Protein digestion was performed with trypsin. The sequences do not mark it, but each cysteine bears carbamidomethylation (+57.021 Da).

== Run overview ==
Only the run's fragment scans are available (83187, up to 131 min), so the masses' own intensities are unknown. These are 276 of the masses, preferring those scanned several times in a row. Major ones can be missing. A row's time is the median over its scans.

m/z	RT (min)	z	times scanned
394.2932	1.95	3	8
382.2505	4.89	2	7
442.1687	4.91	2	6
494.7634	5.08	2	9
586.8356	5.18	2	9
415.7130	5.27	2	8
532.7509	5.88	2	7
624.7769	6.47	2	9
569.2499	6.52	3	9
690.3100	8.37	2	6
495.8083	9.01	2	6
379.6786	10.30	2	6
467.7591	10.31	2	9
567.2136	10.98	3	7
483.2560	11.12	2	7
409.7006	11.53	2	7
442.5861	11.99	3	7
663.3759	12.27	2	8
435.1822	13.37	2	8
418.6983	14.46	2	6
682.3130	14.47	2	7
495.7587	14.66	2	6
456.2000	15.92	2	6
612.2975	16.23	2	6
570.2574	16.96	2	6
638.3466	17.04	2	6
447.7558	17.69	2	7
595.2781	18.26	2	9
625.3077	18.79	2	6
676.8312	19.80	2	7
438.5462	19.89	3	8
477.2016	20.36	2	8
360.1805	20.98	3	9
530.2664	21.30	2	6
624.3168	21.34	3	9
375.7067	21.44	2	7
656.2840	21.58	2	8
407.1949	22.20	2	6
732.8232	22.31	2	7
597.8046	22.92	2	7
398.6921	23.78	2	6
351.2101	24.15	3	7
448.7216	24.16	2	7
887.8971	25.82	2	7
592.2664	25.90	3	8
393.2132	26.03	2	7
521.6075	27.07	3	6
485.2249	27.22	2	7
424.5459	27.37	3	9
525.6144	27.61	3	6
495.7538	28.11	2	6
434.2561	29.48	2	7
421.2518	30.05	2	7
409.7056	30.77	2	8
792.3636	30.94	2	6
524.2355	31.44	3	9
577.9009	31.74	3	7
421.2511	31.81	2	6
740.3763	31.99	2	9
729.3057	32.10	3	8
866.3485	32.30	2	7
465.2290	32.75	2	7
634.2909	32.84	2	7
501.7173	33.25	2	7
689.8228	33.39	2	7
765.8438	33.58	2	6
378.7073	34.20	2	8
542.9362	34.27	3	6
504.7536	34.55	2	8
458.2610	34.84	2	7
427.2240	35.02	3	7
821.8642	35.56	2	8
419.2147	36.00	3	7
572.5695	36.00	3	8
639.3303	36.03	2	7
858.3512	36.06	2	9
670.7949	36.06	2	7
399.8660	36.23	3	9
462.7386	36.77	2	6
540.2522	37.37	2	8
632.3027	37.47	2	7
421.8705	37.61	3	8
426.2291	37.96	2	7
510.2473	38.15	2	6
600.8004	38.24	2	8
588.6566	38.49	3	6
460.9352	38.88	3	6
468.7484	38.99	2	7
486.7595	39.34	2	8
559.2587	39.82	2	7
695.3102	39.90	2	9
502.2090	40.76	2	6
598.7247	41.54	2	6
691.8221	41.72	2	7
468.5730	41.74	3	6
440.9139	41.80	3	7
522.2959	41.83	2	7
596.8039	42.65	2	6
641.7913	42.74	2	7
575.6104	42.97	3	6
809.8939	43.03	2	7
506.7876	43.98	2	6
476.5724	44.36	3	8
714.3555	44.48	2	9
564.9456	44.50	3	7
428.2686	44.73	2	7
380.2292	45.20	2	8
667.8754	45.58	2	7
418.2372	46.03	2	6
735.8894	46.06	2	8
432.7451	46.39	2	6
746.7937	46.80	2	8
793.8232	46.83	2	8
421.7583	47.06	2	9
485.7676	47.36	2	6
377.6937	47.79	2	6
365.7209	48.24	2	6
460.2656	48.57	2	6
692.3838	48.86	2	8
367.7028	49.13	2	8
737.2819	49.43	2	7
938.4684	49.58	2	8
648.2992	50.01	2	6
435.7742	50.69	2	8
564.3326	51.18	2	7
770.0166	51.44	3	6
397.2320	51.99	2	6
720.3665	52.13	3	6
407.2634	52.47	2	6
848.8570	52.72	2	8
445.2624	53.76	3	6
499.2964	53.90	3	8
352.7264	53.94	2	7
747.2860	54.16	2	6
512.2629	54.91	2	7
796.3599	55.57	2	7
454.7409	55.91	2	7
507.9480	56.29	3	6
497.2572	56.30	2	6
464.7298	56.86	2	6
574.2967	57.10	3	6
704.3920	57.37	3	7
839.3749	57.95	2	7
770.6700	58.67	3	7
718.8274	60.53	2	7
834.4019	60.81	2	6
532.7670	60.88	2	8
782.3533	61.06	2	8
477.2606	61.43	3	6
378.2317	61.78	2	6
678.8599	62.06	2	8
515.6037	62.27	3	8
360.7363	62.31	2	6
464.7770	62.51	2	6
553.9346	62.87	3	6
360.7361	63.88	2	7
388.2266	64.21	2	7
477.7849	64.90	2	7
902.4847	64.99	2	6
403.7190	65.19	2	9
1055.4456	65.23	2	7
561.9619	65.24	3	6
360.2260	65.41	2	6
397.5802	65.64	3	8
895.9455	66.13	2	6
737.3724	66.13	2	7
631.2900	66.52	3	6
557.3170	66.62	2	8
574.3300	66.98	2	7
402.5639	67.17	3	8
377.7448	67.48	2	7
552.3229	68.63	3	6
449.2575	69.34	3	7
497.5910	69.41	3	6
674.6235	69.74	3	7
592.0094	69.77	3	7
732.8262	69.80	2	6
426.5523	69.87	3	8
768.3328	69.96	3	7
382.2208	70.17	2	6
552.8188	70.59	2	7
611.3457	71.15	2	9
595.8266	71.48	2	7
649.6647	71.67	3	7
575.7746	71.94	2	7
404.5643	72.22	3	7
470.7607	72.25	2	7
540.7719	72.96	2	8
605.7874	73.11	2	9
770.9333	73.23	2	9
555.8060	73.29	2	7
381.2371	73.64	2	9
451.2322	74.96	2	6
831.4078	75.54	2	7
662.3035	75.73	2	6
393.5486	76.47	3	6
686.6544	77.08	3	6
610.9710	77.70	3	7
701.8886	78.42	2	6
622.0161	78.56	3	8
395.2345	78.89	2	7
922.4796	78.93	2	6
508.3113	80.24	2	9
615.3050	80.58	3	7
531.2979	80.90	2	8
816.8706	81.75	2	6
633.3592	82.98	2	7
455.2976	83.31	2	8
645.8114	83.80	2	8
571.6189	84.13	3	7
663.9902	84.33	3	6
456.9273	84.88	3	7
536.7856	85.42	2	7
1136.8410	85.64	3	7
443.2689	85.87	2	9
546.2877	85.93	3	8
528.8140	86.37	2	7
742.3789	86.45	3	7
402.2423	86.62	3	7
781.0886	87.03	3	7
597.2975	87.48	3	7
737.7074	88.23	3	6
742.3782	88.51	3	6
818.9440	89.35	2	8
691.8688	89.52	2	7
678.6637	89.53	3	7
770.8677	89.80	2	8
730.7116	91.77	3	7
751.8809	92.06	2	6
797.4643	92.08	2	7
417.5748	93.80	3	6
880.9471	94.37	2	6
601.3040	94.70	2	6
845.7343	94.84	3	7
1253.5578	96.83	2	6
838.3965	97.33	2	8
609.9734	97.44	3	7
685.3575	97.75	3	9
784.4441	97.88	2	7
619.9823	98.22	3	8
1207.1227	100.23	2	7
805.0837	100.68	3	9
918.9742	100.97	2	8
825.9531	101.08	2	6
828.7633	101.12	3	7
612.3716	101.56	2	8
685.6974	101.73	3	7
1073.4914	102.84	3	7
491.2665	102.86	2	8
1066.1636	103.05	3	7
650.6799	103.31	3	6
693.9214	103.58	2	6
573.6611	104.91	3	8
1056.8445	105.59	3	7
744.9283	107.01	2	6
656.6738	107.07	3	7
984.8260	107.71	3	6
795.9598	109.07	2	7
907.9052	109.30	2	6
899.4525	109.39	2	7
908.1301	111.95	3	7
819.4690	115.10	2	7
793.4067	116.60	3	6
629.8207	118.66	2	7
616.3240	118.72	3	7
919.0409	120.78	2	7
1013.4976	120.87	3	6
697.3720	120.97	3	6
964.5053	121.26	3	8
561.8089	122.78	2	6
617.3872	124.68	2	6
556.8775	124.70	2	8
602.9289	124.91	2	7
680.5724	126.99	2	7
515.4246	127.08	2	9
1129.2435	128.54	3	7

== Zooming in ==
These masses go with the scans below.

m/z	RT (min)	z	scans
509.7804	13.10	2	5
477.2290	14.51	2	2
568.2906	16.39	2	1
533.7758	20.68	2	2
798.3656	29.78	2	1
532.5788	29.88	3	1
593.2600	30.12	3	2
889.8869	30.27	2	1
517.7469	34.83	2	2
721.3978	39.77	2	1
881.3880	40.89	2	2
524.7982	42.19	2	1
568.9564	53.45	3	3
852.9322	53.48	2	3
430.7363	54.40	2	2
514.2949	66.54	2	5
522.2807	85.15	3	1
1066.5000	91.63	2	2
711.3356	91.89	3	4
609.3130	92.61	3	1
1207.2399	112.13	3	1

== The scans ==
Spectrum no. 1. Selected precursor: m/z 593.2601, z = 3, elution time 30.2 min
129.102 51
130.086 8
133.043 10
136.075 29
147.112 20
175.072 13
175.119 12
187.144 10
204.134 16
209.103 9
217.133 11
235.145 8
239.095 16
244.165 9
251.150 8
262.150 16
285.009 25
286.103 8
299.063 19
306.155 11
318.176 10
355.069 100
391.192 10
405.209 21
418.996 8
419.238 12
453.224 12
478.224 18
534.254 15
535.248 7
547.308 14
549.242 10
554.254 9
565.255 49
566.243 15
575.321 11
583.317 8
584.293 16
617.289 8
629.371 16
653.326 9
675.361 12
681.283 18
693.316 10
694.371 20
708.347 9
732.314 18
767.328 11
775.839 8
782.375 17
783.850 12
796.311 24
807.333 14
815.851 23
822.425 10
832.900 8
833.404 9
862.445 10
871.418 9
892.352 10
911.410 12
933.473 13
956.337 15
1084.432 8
Annotated peaks:
  129.102 y1-H2O
  796.311 y7
  815.851 y14²⁺
  405.209 y4
  147.112 y1
  694.371 b6
  681.283 y6
  732.314 y7-CH4SO
  204.134 y2
  956.337 y8
  534.254 y5
  807.333 b14-H2O²⁺
  783.850 y14-CH4SO²⁺
  419.238 internal-PAHL
  675.361 internal-PAHLQQ
  453.224 b4
  767.328 y13²⁺
  306.155 internal-PAH
  217.133 a2
  133.043 immonium C(cam)
  318.176 y3
  549.242 b9²⁺
  822.425 b7
  130.086 y1-NH3
  617.289 y6-CH4SO
Top candidate: FPAHLQQCDM(+15.99)ESNGK (confident, 99%)

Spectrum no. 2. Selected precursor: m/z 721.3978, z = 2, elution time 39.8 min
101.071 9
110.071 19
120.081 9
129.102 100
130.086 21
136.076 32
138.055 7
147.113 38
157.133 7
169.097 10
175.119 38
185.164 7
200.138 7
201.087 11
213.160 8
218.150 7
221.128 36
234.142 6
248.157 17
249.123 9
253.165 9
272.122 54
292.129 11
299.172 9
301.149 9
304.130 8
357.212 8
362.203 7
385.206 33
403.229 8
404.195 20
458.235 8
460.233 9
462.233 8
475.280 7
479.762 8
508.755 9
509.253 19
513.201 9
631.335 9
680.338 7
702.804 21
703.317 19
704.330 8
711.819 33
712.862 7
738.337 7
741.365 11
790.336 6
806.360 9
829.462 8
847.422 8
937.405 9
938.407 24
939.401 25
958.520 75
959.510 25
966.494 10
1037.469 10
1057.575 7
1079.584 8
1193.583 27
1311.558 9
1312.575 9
Annotated peaks:
  129.102 y1-H2O
  958.520 y9
  272.122 b3
  147.113 y1
  385.206 b4
  130.086 y1-NH3
  201.087 b2
  357.212 a4
  479.762 y9²⁺
  218.150 y2
  200.138 y2-H2O
  1057.575 y10
Top candidate: AEALVPVKTDAEAK (leaning, 75%); another sequence or form (doubtful, 25%)

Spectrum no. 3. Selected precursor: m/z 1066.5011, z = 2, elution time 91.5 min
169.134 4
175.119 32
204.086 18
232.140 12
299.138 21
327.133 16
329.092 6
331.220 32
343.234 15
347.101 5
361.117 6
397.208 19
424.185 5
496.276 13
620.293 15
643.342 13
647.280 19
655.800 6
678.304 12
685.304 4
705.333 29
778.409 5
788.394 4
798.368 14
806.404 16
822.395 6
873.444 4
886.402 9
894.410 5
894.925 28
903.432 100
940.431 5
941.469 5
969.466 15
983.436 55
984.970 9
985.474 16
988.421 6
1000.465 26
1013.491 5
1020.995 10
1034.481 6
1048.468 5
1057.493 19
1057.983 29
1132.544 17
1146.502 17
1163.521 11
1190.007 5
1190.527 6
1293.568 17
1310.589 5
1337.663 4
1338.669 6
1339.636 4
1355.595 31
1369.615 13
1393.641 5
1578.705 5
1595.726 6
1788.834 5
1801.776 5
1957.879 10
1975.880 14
Annotated peaks:
  903.432 y15²⁺
  983.436 y8-NH3
  175.119 y1
  331.220 y2
  705.333 y11²⁺
  1057.983 p-NH3²⁺
  894.925 y15-NH3²⁺
  1000.465 y8
  299.138 a2
  397.208 internal-PLGE
  647.280 y10-NH3²⁺
  1057.493 p-H2O²⁺
  1146.502 y9-NH3
  1132.544 b9
  1293.568 y10-NH3
  985.474 y16²⁺+i
  327.133 b2
  620.293 y4
  969.466 b8
  798.368 y13²⁺
  496.276 internal-PLGEV
  643.342 internal-PLGEVF
  1163.521 y9
  1957.879 b16
  984.970 y16²⁺
  1595.726 y13
  822.395 b7
  655.800 y10²⁺
  424.185 b3
  1801.776 b15
  1788.834 y15-NH3
  1310.589 y10
  1578.705 y13-NH3
Top candidate: YYPLGEVFYPGPECERR (confident, 99%)

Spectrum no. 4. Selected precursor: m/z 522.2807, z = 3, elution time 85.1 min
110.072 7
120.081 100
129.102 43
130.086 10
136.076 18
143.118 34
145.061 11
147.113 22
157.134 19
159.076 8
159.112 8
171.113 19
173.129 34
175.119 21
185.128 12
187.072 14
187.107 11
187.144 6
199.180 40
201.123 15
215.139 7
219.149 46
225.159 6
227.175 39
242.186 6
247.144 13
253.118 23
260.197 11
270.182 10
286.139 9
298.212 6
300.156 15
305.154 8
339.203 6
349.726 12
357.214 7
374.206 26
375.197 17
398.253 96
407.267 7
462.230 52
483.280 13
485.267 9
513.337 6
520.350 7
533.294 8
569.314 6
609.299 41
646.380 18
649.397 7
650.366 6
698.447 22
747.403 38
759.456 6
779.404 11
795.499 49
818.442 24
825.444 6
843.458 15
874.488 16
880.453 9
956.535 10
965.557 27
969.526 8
Annotated peaks:
  120.081 immonium F
  462.230 y4
  609.299 y5
  175.119 y1
  375.197 y3
  843.458 b9
  300.156 internal-EGL
  779.404 y7
  145.061 b2
  956.535 b10
  880.453 y8
  305.154 y5²⁺
  825.444 b9-H2O
Top candidate: SGEGLKLTGLFSAER (confident, 99%)

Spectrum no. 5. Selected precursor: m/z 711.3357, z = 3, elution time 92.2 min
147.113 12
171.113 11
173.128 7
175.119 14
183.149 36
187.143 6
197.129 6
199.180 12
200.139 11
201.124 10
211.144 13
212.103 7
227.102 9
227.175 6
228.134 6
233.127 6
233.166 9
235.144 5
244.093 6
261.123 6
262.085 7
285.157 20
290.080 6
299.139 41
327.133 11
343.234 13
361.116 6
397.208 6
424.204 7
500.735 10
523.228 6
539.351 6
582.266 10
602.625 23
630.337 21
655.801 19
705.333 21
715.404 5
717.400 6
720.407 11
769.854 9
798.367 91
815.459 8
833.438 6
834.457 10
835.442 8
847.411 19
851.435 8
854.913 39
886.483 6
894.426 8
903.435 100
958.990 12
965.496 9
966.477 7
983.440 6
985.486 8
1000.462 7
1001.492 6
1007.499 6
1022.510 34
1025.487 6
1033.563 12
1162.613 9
The same neutral mass as scan 3, at another charge. Recurring here: that scan's b2, y1, y8, y10²⁺, y11²⁺, y13²⁺ and y15²⁺.
Annotated peaks:
  903.435 y15²⁺
  798.367 y13²⁺
  299.139 a2
  854.913 y14²⁺
  183.149 internal-PL-CO
  602.625 y15³⁺
  705.333 y11²⁺
  655.801 y10²⁺
  175.119 y1
  211.144 internal-PL
  171.113 internal-LG
  327.133 b2
  500.735 y8²⁺
  582.266 y9²⁺
  769.854 y12²⁺
  227.102 internal-PE
  894.426 y15-H2O²⁺
  1000.462 y8
  262.085 internal-EC-CO
  261.123 internal-YP
  983.440 y8-NH3
  397.208 internal-PLGE
  290.080 internal-EC
  233.127 internal-YP-CO
Top candidate: YYPLGEVFYPGPECERR (confident, 99%)

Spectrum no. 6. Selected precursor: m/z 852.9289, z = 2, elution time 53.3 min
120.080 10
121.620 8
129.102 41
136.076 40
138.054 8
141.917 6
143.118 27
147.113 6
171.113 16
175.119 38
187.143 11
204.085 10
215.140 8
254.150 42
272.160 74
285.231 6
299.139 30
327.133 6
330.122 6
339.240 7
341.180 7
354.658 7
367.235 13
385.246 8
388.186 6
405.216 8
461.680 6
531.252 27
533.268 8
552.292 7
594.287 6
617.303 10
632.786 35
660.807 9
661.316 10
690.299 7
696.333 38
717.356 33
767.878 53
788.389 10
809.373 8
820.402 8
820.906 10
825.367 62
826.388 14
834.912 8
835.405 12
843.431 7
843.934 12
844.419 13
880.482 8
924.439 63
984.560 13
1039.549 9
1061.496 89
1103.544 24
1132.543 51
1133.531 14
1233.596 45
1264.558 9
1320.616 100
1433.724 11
Annotated peaks:
  1320.616 y11
  1061.496 y8
  272.160 b3
  924.439 y7
  825.367 y6
  767.878 y13²⁺
  1132.543 y9
  1233.596 y10
  254.150 b3-H2O
  136.076 immonium Y
  175.119 y1
  696.333 y5
  717.356 y12²⁺
  143.118 a2
  531.252 y8²⁺
  171.113 b2
  844.419 p-NH3²⁺
  367.235 b4-H2O
  843.934 p-H2O²⁺
  1433.724 y12
  187.143 internal-IT-CO
  617.303 y10²⁺
  660.807 y11²⁺
  385.246 b4
  880.482 b9
  405.216 y3
  533.268 y4
  215.140 internal-IT
  388.186 y3-NH3
Top candidate: GITISTAHVEYQTER (confident, 99%)

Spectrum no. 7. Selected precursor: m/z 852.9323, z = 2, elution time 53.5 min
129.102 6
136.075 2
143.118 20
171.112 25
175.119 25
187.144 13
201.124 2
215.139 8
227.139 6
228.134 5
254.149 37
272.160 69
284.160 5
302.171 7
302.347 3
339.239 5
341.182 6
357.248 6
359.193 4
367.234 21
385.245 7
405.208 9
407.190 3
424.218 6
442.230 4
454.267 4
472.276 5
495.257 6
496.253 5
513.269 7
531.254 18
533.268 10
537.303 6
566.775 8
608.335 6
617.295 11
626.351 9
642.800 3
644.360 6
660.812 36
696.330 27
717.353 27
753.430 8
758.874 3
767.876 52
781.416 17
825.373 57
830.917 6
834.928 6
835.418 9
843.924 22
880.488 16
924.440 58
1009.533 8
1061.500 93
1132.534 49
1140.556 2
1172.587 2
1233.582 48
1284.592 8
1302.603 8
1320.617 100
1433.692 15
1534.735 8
Same precursor as scan 6 and at about the same time. Shared peaks include that scan's y8²⁺, y9, y10, y10²⁺, y11, y11²⁺, y12²⁺ and y13²⁺.
Annotated peaks:
  1320.617 y11
  1061.500 y8
  272.160 b3
  924.440 y7
  825.373 y6
  767.876 y13²⁺
  1132.534 y9
  1233.582 y10
  254.149 b3-H2O
  660.812 y11²⁺
  717.353 y12²⁺
  696.330 y5
  171.112 b2
  175.119 y1
  843.924 p-H2O²⁺
  367.234 b4-H2O
  143.118 a2
  531.254 y8²⁺
  781.416 b8
  880.488 b9
  1433.692 y12
  187.144 internal-IT-CO
  617.295 y10²⁺
  533.268 y4
  405.208 y3
  626.351 b7-H2O
  1009.533 b10
  1534.735 y13
  1302.603 y11-H2O
  566.775 y9²⁺
  215.139 internal-IT
  385.245 b4
  302.171 internal-TIS
  644.360 b7
  357.248 a4
  472.276 b5
  284.160 internal-TIS-H2O
  454.267 b5-H2O
  758.874 y13-H2O²⁺
  201.124 internal-IS
  1172.587 b11
  136.075 immonium Y
Top candidate: GITISTAHVEYQTER (confident, 99%)

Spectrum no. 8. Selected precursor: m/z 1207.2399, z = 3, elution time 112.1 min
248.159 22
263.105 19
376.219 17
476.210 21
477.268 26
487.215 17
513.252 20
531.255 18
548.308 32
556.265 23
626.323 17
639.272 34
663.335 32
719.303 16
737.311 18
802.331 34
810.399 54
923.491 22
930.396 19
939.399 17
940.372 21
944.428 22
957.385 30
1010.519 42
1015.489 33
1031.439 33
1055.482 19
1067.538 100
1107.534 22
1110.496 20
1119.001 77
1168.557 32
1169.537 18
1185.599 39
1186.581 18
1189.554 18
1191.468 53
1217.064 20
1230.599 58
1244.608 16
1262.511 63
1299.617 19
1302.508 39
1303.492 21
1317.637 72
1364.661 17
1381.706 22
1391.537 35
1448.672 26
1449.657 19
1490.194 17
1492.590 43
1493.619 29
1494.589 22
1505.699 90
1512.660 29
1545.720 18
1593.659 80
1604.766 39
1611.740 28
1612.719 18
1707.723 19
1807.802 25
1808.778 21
Annotated peaks:
  1593.659 y13
  1119.001 y19²⁺
  1262.511 y10
  1191.468 y9
  1492.590 y12
  1185.599 b12
  1391.537 y11
  639.272 y5
  802.331 y6
  1031.439 y8
  1015.489 b10
  1168.557 b12-NH3
  1807.802 y15
  556.265 b6
  1381.706 b14
  476.210 y4
  1110.496 y19-NH3²⁺
  1217.064 y21²⁺
  1055.482 b11-NH3
  930.396 y7
  531.255 internal-PQGFT
  1364.661 b14-NH3
Top candidate: GANLAEMTNLGLPVPQGFTITTEACTQYYEDGR at M+2 (fairly confident, 90%)

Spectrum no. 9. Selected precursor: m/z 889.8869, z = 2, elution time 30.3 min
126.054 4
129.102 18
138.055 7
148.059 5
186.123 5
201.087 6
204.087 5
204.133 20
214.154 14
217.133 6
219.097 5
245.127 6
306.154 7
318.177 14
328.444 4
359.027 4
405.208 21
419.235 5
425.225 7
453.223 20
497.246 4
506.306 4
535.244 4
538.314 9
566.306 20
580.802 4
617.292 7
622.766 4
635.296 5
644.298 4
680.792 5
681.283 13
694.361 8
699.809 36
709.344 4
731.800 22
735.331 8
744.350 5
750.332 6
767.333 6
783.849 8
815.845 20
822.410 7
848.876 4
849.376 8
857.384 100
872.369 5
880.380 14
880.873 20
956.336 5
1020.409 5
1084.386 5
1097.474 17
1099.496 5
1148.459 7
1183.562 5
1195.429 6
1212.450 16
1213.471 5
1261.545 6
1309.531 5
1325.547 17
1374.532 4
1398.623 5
Annotated peaks:
  857.384 p-CH4SO²⁺
  731.800 y12²⁺
  405.208 y4
  453.223 b4
  815.845 y14²⁺
  566.306 b5
  880.873 p-NH3²⁺
  204.133 y2
  129.102 y1-H2O
  1097.474 b9
  1325.547 y11
  1212.450 y10
  318.177 y3
  880.380 p-H2O²⁺
  681.283 y6
  538.314 a5
  783.849 y14-CH4SO²⁺
  694.361 b6
  1148.459 y10-CH4SO
  425.225 a4
  306.154 internal-PAH
  822.410 b7
  245.127 b2
  217.133 a2
  1261.545 y11-CH4SO
  1195.429 y10-NH3
  767.333 y13²⁺
  186.123 y2-H2O
  1084.386 y9
  956.336 y8
  419.235 internal-PAHL
  622.766 b10²⁺
Top candidate: FPAHLQQCDM(+15.99)ESNGK at M+1 (confident, 99%)

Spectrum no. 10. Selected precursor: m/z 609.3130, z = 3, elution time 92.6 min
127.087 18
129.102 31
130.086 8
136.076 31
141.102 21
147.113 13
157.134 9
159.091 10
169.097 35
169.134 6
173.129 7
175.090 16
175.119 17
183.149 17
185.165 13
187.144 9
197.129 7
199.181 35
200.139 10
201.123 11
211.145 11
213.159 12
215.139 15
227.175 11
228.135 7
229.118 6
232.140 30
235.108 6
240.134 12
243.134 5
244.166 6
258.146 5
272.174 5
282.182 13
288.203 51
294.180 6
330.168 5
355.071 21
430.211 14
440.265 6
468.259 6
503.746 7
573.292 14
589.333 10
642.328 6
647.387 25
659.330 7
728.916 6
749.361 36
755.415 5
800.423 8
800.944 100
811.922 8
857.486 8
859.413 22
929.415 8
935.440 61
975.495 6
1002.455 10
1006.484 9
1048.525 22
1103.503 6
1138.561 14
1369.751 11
Annotated peaks: nothing assigned
Top candidate: unidentified

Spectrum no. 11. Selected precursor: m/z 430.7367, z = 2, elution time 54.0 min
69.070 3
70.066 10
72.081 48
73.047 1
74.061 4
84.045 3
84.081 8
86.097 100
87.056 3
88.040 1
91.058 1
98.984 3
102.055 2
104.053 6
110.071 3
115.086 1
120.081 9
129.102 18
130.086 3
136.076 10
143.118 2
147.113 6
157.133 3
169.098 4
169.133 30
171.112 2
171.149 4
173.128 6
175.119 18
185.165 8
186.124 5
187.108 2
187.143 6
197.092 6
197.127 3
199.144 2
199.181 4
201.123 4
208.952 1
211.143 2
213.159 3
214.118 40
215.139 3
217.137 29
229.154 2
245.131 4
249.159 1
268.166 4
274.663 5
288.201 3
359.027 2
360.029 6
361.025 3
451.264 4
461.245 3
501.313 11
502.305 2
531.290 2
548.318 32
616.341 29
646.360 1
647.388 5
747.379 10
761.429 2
Annotated peaks:
  86.097 immonium L/I
  72.081 immonium V
  214.118 internal-NV
  616.341 y5
  217.137 a2
  175.119 y1
  501.313 y4
  747.379 y6
  185.165 internal-VL-CO
  104.053 immonium M
  186.124 internal-NV-CO
  245.131 b2
  288.201 y2
  87.056 immonium N
  213.159 internal-VL
  88.040 immonium D
Top candidate: IMDNVLR (tentative, 55%); another sequence or form (tentative, 45%)

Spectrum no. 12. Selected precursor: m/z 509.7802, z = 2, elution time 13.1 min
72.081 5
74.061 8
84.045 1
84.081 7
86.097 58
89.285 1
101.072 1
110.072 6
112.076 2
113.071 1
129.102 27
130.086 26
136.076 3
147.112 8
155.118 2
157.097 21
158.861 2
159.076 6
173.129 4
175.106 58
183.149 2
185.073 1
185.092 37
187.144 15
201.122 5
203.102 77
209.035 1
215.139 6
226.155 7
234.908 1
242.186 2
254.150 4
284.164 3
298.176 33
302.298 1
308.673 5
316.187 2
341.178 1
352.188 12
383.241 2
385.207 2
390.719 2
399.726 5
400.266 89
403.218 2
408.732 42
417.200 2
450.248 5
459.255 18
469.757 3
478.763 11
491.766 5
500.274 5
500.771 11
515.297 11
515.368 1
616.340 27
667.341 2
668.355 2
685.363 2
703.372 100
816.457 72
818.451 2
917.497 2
Annotated peaks:
  703.372 y6
  400.266 y3
  203.102 b2
  816.457 y7
  86.097 immonium L/I
  175.106 a2
  408.732 y7²⁺
  185.092 b2-H2O
  298.176 b3-H2O
  616.340 y5
  459.255 y8²⁺
  187.144 internal-TL-CO
  352.188 y6²⁺
  515.297 y4
  500.771 p-H2O²⁺
  74.061 a1
  226.155 internal-PK
  84.081 immonium K-NH3
  215.139 internal-TL
  201.122 internal-LS
  399.726 y7-H2O²⁺
  308.673 y5²⁺
  450.248 y8-H2O²⁺
  173.129 internal-LS-CO
  316.187 b3
  403.218 b4
  917.497 y8
  383.241 y3-NH3
  417.200 internal-LSTD
  685.363 y6-H2O
  385.207 b4-H2O
Top candidate: TTLSTDPKR (confident, 99%)

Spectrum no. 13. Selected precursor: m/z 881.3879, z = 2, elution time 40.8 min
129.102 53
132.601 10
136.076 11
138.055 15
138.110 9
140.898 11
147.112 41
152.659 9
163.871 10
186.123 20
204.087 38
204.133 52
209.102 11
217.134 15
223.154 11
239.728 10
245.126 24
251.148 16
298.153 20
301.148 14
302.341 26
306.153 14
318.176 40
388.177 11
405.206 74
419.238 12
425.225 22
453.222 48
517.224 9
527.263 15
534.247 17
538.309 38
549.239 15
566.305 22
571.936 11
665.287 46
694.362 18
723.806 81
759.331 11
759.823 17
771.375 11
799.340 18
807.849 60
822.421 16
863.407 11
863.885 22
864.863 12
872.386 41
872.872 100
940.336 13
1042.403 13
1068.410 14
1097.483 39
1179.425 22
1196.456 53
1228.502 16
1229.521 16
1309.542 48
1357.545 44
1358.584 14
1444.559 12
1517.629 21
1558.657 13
Against scan 1, this peptide measures about 16.00 Da lighter. Recurring here: that scan's b6, b7, b9²⁺, y1, y2, y3, y4 and y5. Moved by the same mass, divided by the ion's charge: that scan's y6 to 665.287, y8 to 940.336, y13²⁺ to 759.331, y14²⁺ to 807.849.
Annotated peaks:
  872.872 p-NH3²⁺
  723.806 y12²⁺
  405.206 y4
  807.849 y14²⁺
  129.102 y1-H2O
  1196.456 y10
  204.133 y2
  1309.542 y11
  453.222 b4
  665.287 y6
  1357.545 b11
  872.386 p-H2O²⁺
  147.112 y1
  318.176 y3
  1097.483 b9
  538.309 a5
  245.126 b2
  566.305 b5
  425.225 a4
  1179.425 y10-NH3
  1517.629 y13
  186.123 y2-H2O
  298.153 b3-H2O
  694.362 b6
  799.340 y14-NH3²⁺
  534.247 y5
  1228.502 b10
  251.148 internal-HL
  822.421 b7
  549.239 b9²⁺
  217.134 a2
  306.153 internal-PAH
  1068.410 y9
  301.148 y3-NH3
  940.336 y8
  419.238 internal-PAHL
  388.177 y4-NH3
  223.154 internal-HL-CO
  759.331 y13²⁺
  209.102 internal-AH
  517.224 y5-NH3
Top candidate: FPAHLQQCDMESNGK (confident, 99%)

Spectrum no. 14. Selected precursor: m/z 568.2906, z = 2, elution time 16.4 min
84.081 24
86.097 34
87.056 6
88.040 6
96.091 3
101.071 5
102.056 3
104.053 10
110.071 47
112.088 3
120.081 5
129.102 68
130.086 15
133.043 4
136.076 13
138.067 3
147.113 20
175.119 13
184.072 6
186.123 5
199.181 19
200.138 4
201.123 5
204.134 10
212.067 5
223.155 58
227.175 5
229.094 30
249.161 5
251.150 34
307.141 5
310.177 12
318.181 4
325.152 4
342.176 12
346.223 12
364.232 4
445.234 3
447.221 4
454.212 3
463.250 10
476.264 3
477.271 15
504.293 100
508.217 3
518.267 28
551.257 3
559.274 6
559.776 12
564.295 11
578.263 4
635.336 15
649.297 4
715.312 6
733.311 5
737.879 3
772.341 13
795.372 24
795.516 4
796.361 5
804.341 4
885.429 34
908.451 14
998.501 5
Annotated peaks:
  129.102 y1-H2O
  223.155 a2
  110.071 immonium H
  251.150 b2
  86.097 immonium L/I
  885.429 y8
  84.081 immonium K-NH3
  147.113 y1
  130.086 y1-NH3
  772.341 y7
  559.776 p-NH3²⁺
  346.223 b3-H2O
  204.134 y2
  104.053 immonium M
  87.056 immonium N
  715.312 y6
  559.274 p-H2O²⁺
  998.501 y9
  186.123 y2-H2O
  364.232 b3
  318.181 y3
  578.263 y5
  447.221 y4
  102.056 immonium E
Top candidate: HILGHMENGK (tentative, 60%); HIIGHMENGK (doubtful, 30%)

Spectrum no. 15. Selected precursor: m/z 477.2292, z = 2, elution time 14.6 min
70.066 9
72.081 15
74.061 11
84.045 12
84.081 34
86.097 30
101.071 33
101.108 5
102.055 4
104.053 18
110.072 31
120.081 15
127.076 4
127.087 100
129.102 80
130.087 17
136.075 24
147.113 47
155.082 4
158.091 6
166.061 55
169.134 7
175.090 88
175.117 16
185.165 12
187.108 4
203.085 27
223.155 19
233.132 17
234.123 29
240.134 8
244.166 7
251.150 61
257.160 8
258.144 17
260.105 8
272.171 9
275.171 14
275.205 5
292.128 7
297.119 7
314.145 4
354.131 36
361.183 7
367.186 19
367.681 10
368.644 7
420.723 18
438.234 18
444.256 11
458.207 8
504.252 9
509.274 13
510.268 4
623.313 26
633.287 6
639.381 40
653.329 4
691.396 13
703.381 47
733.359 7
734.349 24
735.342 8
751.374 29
Annotated peaks:
  175.090 a2
  129.102 y1-H2O
  147.113 y1
  84.081 immonium K-NH3
  101.071 immonium Q
  751.374 y6
  203.085 b2
  623.313 y5
  136.075 immonium Y
  734.349 y6-NH3
  438.234 y3
  104.053 immonium M
  258.144 y2-NH3
  130.087 y1-NH3
  275.171 y2
  509.274 y4
  84.045 immonium Q-NH3
  367.681 y6-NH3²⁺
  257.160 y2-H2O
  101.108 immonium K
  314.145 internal-QNA
Top candidate: AMQNAYQK (confident, 99%)

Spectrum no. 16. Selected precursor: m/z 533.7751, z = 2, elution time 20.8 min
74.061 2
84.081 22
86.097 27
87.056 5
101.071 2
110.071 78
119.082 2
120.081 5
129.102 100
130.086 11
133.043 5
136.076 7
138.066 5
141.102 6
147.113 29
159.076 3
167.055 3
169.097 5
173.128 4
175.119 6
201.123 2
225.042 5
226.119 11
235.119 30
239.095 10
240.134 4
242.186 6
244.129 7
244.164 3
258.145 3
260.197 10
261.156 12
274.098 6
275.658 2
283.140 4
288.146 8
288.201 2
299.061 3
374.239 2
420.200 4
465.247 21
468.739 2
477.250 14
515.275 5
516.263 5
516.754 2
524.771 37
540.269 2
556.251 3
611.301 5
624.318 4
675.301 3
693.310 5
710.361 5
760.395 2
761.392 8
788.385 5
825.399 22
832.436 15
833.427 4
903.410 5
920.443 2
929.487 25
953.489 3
Annotated peaks:
  129.102 y1-H2O
  110.071 immonium H
  524.771 p-H2O²⁺
  235.119 b2
  147.113 y1
  86.097 immonium L/I
  929.487 y8
  84.081 immonium K-NH3
  465.247 y8²⁺
  832.436 y7
  261.156 y2
  130.086 y1-NH3
  761.392 y6
  288.146 b3-H2O
  244.129 y2-NH3
  141.102 internal-PA-CO
  903.410 b8-NH3
  693.310 b6
  169.097 internal-PA
  516.263 b5-NH3
  87.056 immonium N
  515.275 b5-H2O
  788.385 b7-H2O
  133.043 immonium C(cam)
  420.200 b4
  283.140 internal-PAN
  556.251 internal-PANLC
  675.301 b6-H2O
  258.145 b5-H2O²⁺
  374.239 y3
  920.443 b8
Top candidate: HPANLCLNK (tentative, 50%); HPANICLNK (tentative, 50%)

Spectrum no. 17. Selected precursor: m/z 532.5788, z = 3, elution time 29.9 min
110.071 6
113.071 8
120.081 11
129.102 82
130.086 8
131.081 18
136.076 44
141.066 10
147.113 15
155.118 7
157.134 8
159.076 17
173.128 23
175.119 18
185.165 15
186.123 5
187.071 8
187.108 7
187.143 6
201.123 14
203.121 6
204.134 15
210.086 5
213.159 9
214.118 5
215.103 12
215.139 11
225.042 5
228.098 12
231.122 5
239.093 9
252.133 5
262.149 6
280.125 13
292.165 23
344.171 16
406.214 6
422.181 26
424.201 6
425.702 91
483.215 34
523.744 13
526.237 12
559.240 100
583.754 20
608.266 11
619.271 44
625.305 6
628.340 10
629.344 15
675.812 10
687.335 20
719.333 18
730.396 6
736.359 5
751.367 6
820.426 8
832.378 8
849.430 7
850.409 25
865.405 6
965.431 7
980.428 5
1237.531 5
Annotated peaks:
  129.102 y1-H2O
  619.271 y12²⁺
  583.754 y11²⁺
  719.333 y14²⁺
  131.081 a2
  159.076 b2
  147.113 y1
  204.134 y2
  526.237 y10²⁺
  228.098 b3-H2O
  608.266 y6
  141.066 b2-H2O
  675.812 y13²⁺
  130.086 y1-NH3
  187.108 y2-NH3
  406.214 y4
  424.201 y8-H2O²⁺
  865.405 y8
  736.359 y7
  980.428 y9
  186.123 y2-H2O
  1237.531 y12
Top candidate: GTSLADADEKSDAMGK (confident, 99%)

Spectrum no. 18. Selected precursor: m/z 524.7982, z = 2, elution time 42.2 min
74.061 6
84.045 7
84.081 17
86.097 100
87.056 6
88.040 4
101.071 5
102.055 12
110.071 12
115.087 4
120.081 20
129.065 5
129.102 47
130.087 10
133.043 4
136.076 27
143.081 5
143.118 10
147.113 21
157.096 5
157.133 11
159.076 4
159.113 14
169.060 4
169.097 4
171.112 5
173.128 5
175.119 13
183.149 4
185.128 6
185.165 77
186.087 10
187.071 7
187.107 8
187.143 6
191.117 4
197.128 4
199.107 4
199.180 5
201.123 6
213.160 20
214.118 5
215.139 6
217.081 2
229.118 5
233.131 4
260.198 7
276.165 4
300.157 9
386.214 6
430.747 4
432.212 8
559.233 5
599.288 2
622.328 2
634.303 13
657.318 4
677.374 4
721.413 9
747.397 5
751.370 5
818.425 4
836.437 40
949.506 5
Annotated peaks:
  86.097 immonium L/I
  185.165 a2
  129.102 y1-H2O
  836.437 y8
  147.113 y1
  213.160 b2
  84.081 immonium K-NH3
  159.113 internal-SV-CO
  130.087 y1-NH3
  721.413 y7
  187.107 internal-SV
  260.198 y2
  201.123 internal-ID-CO
  74.061 immonium T
  949.506 y9
  229.118 internal-ID
  818.425 y8-H2O
  88.040 immonium D
  169.097 internal-SV-H2O
  217.081 internal-DT
Top candidate: VIDTSSSVIK (confident, 99%)

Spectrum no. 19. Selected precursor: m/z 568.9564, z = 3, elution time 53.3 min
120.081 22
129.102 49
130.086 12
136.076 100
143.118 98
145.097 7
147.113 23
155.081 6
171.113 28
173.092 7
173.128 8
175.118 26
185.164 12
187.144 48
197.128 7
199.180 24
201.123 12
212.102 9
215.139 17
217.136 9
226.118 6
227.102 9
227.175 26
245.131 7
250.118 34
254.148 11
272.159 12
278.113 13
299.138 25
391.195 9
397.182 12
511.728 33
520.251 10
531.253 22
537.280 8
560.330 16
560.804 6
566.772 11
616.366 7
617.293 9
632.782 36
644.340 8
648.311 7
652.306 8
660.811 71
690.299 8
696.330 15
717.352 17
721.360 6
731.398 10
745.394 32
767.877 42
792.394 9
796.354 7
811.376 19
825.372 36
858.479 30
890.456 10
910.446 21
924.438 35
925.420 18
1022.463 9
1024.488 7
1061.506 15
The same neutral mass as scan 7, at another charge and at about the same time. Shared peaks include scan 7's y7, y8, y8²⁺, y9²⁺, y10²⁺, y11²⁺, y12²⁺ and y13²⁺.
Annotated peaks:
  136.076 immonium Y
  143.118 a2
  660.811 y11²⁺
  187.144 internal-IT-CO
  767.877 y13²⁺
  825.372 y6
  924.438 y7
  171.113 b2
  175.118 y1
  531.253 y8²⁺
  717.352 y12²⁺
  215.139 internal-IT
  1061.506 y8
  696.330 y5
  272.159 b3
  201.123 internal-IS
  397.182 internal-STAH
  254.148 b3-H2O
  566.772 y9²⁺
  617.293 y10²⁺
  173.128 internal-IS-CO
  145.097 internal-TA-CO
  173.092 internal-TA
  197.128 internal-IT-H2O
  155.081 internal-TA-H2O
Top candidate: GITISTAHVEYQTER (confident, 99%)

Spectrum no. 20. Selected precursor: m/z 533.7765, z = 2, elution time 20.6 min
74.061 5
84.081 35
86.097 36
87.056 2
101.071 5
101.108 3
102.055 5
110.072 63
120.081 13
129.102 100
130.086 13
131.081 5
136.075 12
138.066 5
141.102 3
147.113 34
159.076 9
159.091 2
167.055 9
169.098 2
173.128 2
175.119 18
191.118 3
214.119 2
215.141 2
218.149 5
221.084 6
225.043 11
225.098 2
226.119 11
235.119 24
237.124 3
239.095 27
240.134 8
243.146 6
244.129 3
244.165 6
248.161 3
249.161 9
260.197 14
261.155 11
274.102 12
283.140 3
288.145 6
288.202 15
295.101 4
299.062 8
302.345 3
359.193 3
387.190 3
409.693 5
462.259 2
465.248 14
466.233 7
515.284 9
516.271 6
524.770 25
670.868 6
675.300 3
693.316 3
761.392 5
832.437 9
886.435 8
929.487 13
Annotated peaks:
  129.102 y1-H2O
  110.072 immonium H
  86.097 immonium L/I
  84.081 immonium K-NH3
  147.113 y1
  524.770 p-H2O²⁺
  235.119 b2
  465.248 y8²⁺
  929.487 y8
  130.086 y1-NH3
  261.155 y2
  832.437 y7
  243.146 y2-H2O
  288.145 b3-H2O
  761.392 y6
  283.140 internal-PAN
  101.108 immonium K
  244.129 y2-NH3
  693.316 b6
  675.300 b6-H2O
  87.056 immonium N
Top candidate: HPANLCLNK (tentative, 50%); HPANICLNK (tentative, 50%)

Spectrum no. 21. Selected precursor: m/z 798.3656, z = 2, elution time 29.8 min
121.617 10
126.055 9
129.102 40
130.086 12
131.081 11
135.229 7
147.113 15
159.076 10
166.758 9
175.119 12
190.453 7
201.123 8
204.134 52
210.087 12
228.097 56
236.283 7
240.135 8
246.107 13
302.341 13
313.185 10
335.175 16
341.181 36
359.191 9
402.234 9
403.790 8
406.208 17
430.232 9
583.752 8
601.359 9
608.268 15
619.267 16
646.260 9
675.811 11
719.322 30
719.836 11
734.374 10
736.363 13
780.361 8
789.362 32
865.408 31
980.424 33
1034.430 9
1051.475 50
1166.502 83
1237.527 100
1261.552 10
Same neutral mass as scan 17, in a different charge state and at about the same time. Recurring here: scan 17's y7, y8, y9, y11²⁺, y12, y12²⁺, y13²⁺ and y14²⁺.
Annotated peaks:
  1237.527 y12
  1166.502 y11
  228.097 b3-H2O
  204.134 y2
  1051.475 y10
  129.102 y1-H2O
  341.181 b4-H2O
  980.424 y9
  789.362 p-H2O²⁺
  865.408 y8
  719.322 y14²⁺
  406.208 y4
  619.267 y12²⁺
  335.175 y3
  608.268 y6
  147.113 y1
  736.363 y7
  246.107 b3
  130.086 y1-NH3
  131.081 a2
  675.811 y13²⁺
  159.076 b2
  1261.552 b13
  359.191 b4
  430.232 b5
  402.234 a5
  1034.430 y10-NH3
  583.752 y11²⁺
  201.123 internal-SL
Top candidate: GTSLADADEKSDAMGK (confident, 99%)

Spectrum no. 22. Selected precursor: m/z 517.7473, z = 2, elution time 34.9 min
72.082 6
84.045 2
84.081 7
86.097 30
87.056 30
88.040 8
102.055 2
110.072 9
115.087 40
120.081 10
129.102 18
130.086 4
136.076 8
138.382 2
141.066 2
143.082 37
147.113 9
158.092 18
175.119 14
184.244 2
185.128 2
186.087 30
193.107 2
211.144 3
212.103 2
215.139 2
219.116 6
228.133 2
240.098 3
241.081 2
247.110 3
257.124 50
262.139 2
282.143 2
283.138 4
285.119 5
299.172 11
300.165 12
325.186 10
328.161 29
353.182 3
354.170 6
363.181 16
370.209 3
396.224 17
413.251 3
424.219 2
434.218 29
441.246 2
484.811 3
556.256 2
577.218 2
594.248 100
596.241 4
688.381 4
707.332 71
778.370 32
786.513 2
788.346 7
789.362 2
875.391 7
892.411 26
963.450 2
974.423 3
Annotated peaks:
  594.248 y5
  707.332 y6
  257.124 b3
  115.087 a2
  143.082 b2
  778.370 y7
  186.087 internal-AN
  86.097 immonium L/I
  87.056 immonium N
  434.218 y4
  328.161 b4
  892.411 y8
  158.092 y1-NH3
  363.181 y3
  175.119 y1
  300.165 a4
  299.172 internal-NAL
  875.391 y8-NH3
  354.170 y6²⁺
  370.209 internal-ANAL
  413.251 a5
  240.098 b3-NH3
  963.450 y9
  577.218 y5-NH3
  441.246 b5
  424.219 b5-NH3
  185.128 internal-AL
Top candidate: AANALCAGMR (confident, 99%)

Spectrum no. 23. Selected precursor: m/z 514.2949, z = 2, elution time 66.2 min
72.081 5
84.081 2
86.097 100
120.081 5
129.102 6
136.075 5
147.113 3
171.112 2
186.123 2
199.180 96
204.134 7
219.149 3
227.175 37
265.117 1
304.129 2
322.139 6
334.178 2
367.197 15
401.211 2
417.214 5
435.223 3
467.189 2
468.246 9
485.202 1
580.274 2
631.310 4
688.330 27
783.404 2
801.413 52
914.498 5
Annotated peaks:
  86.097 immonium L/I
  199.180 a2
  801.413 y7
  227.175 b2
  688.330 y6
  367.197 y3
  468.246 y4
  204.134 y2
  129.102 y1-H2O
  322.139 internal-GYT
  136.075 immonium Y
  914.498 y8
  631.310 y5
  147.113 y1
  435.223 internal-IGYT
  186.123 y2-H2O
  304.129 internal-GYT-H2O
  783.404 y7-H2O
  84.081 immonium K-NH3
  401.211 y7²⁺
  334.178 internal-IGY
  171.112 internal-IG
  485.202 internal-GYTY
  265.117 internal-YT
Top candidate: IIIGYTYGK (confident, 99%)

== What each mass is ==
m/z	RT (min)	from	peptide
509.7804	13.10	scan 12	TTLSTDPKR
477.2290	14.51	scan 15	AMQNAYQK
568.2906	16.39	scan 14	HILGHMENGK (I or L uncertain)
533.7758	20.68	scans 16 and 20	HPANLCLNK (I or L uncertain)
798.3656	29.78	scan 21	GTSLADADEKSDAMGK
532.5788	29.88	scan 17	GTSLADADEKSDAMGK
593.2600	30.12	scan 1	FPAHLQQCDM(+15.99)ESNGK
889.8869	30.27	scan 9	FPAHLQQCDM(+15.99)ESNGK at M+1
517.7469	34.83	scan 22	AANALCAGMR
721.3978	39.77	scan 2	AEALVPVKTDAEAK (uncertain)
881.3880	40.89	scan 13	FPAHLQQCDMESNGK
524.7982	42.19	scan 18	VIDTSSSVIK
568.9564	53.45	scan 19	GITISTAHVEYQTER
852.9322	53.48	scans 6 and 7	GITISTAHVEYQTER
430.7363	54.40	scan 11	IMDNVLR (uncertain)
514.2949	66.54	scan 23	IIIGYTYGK
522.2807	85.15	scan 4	SGEGLKLTGLFSAER
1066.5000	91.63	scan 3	YYPLGEVFYPGPECERR
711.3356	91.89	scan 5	YYPLGEVFYPGPECERR
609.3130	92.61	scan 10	unknown
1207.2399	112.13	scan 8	GANLAEMTNLGLPVPQGFTITTEACTQYYEDGR at M+2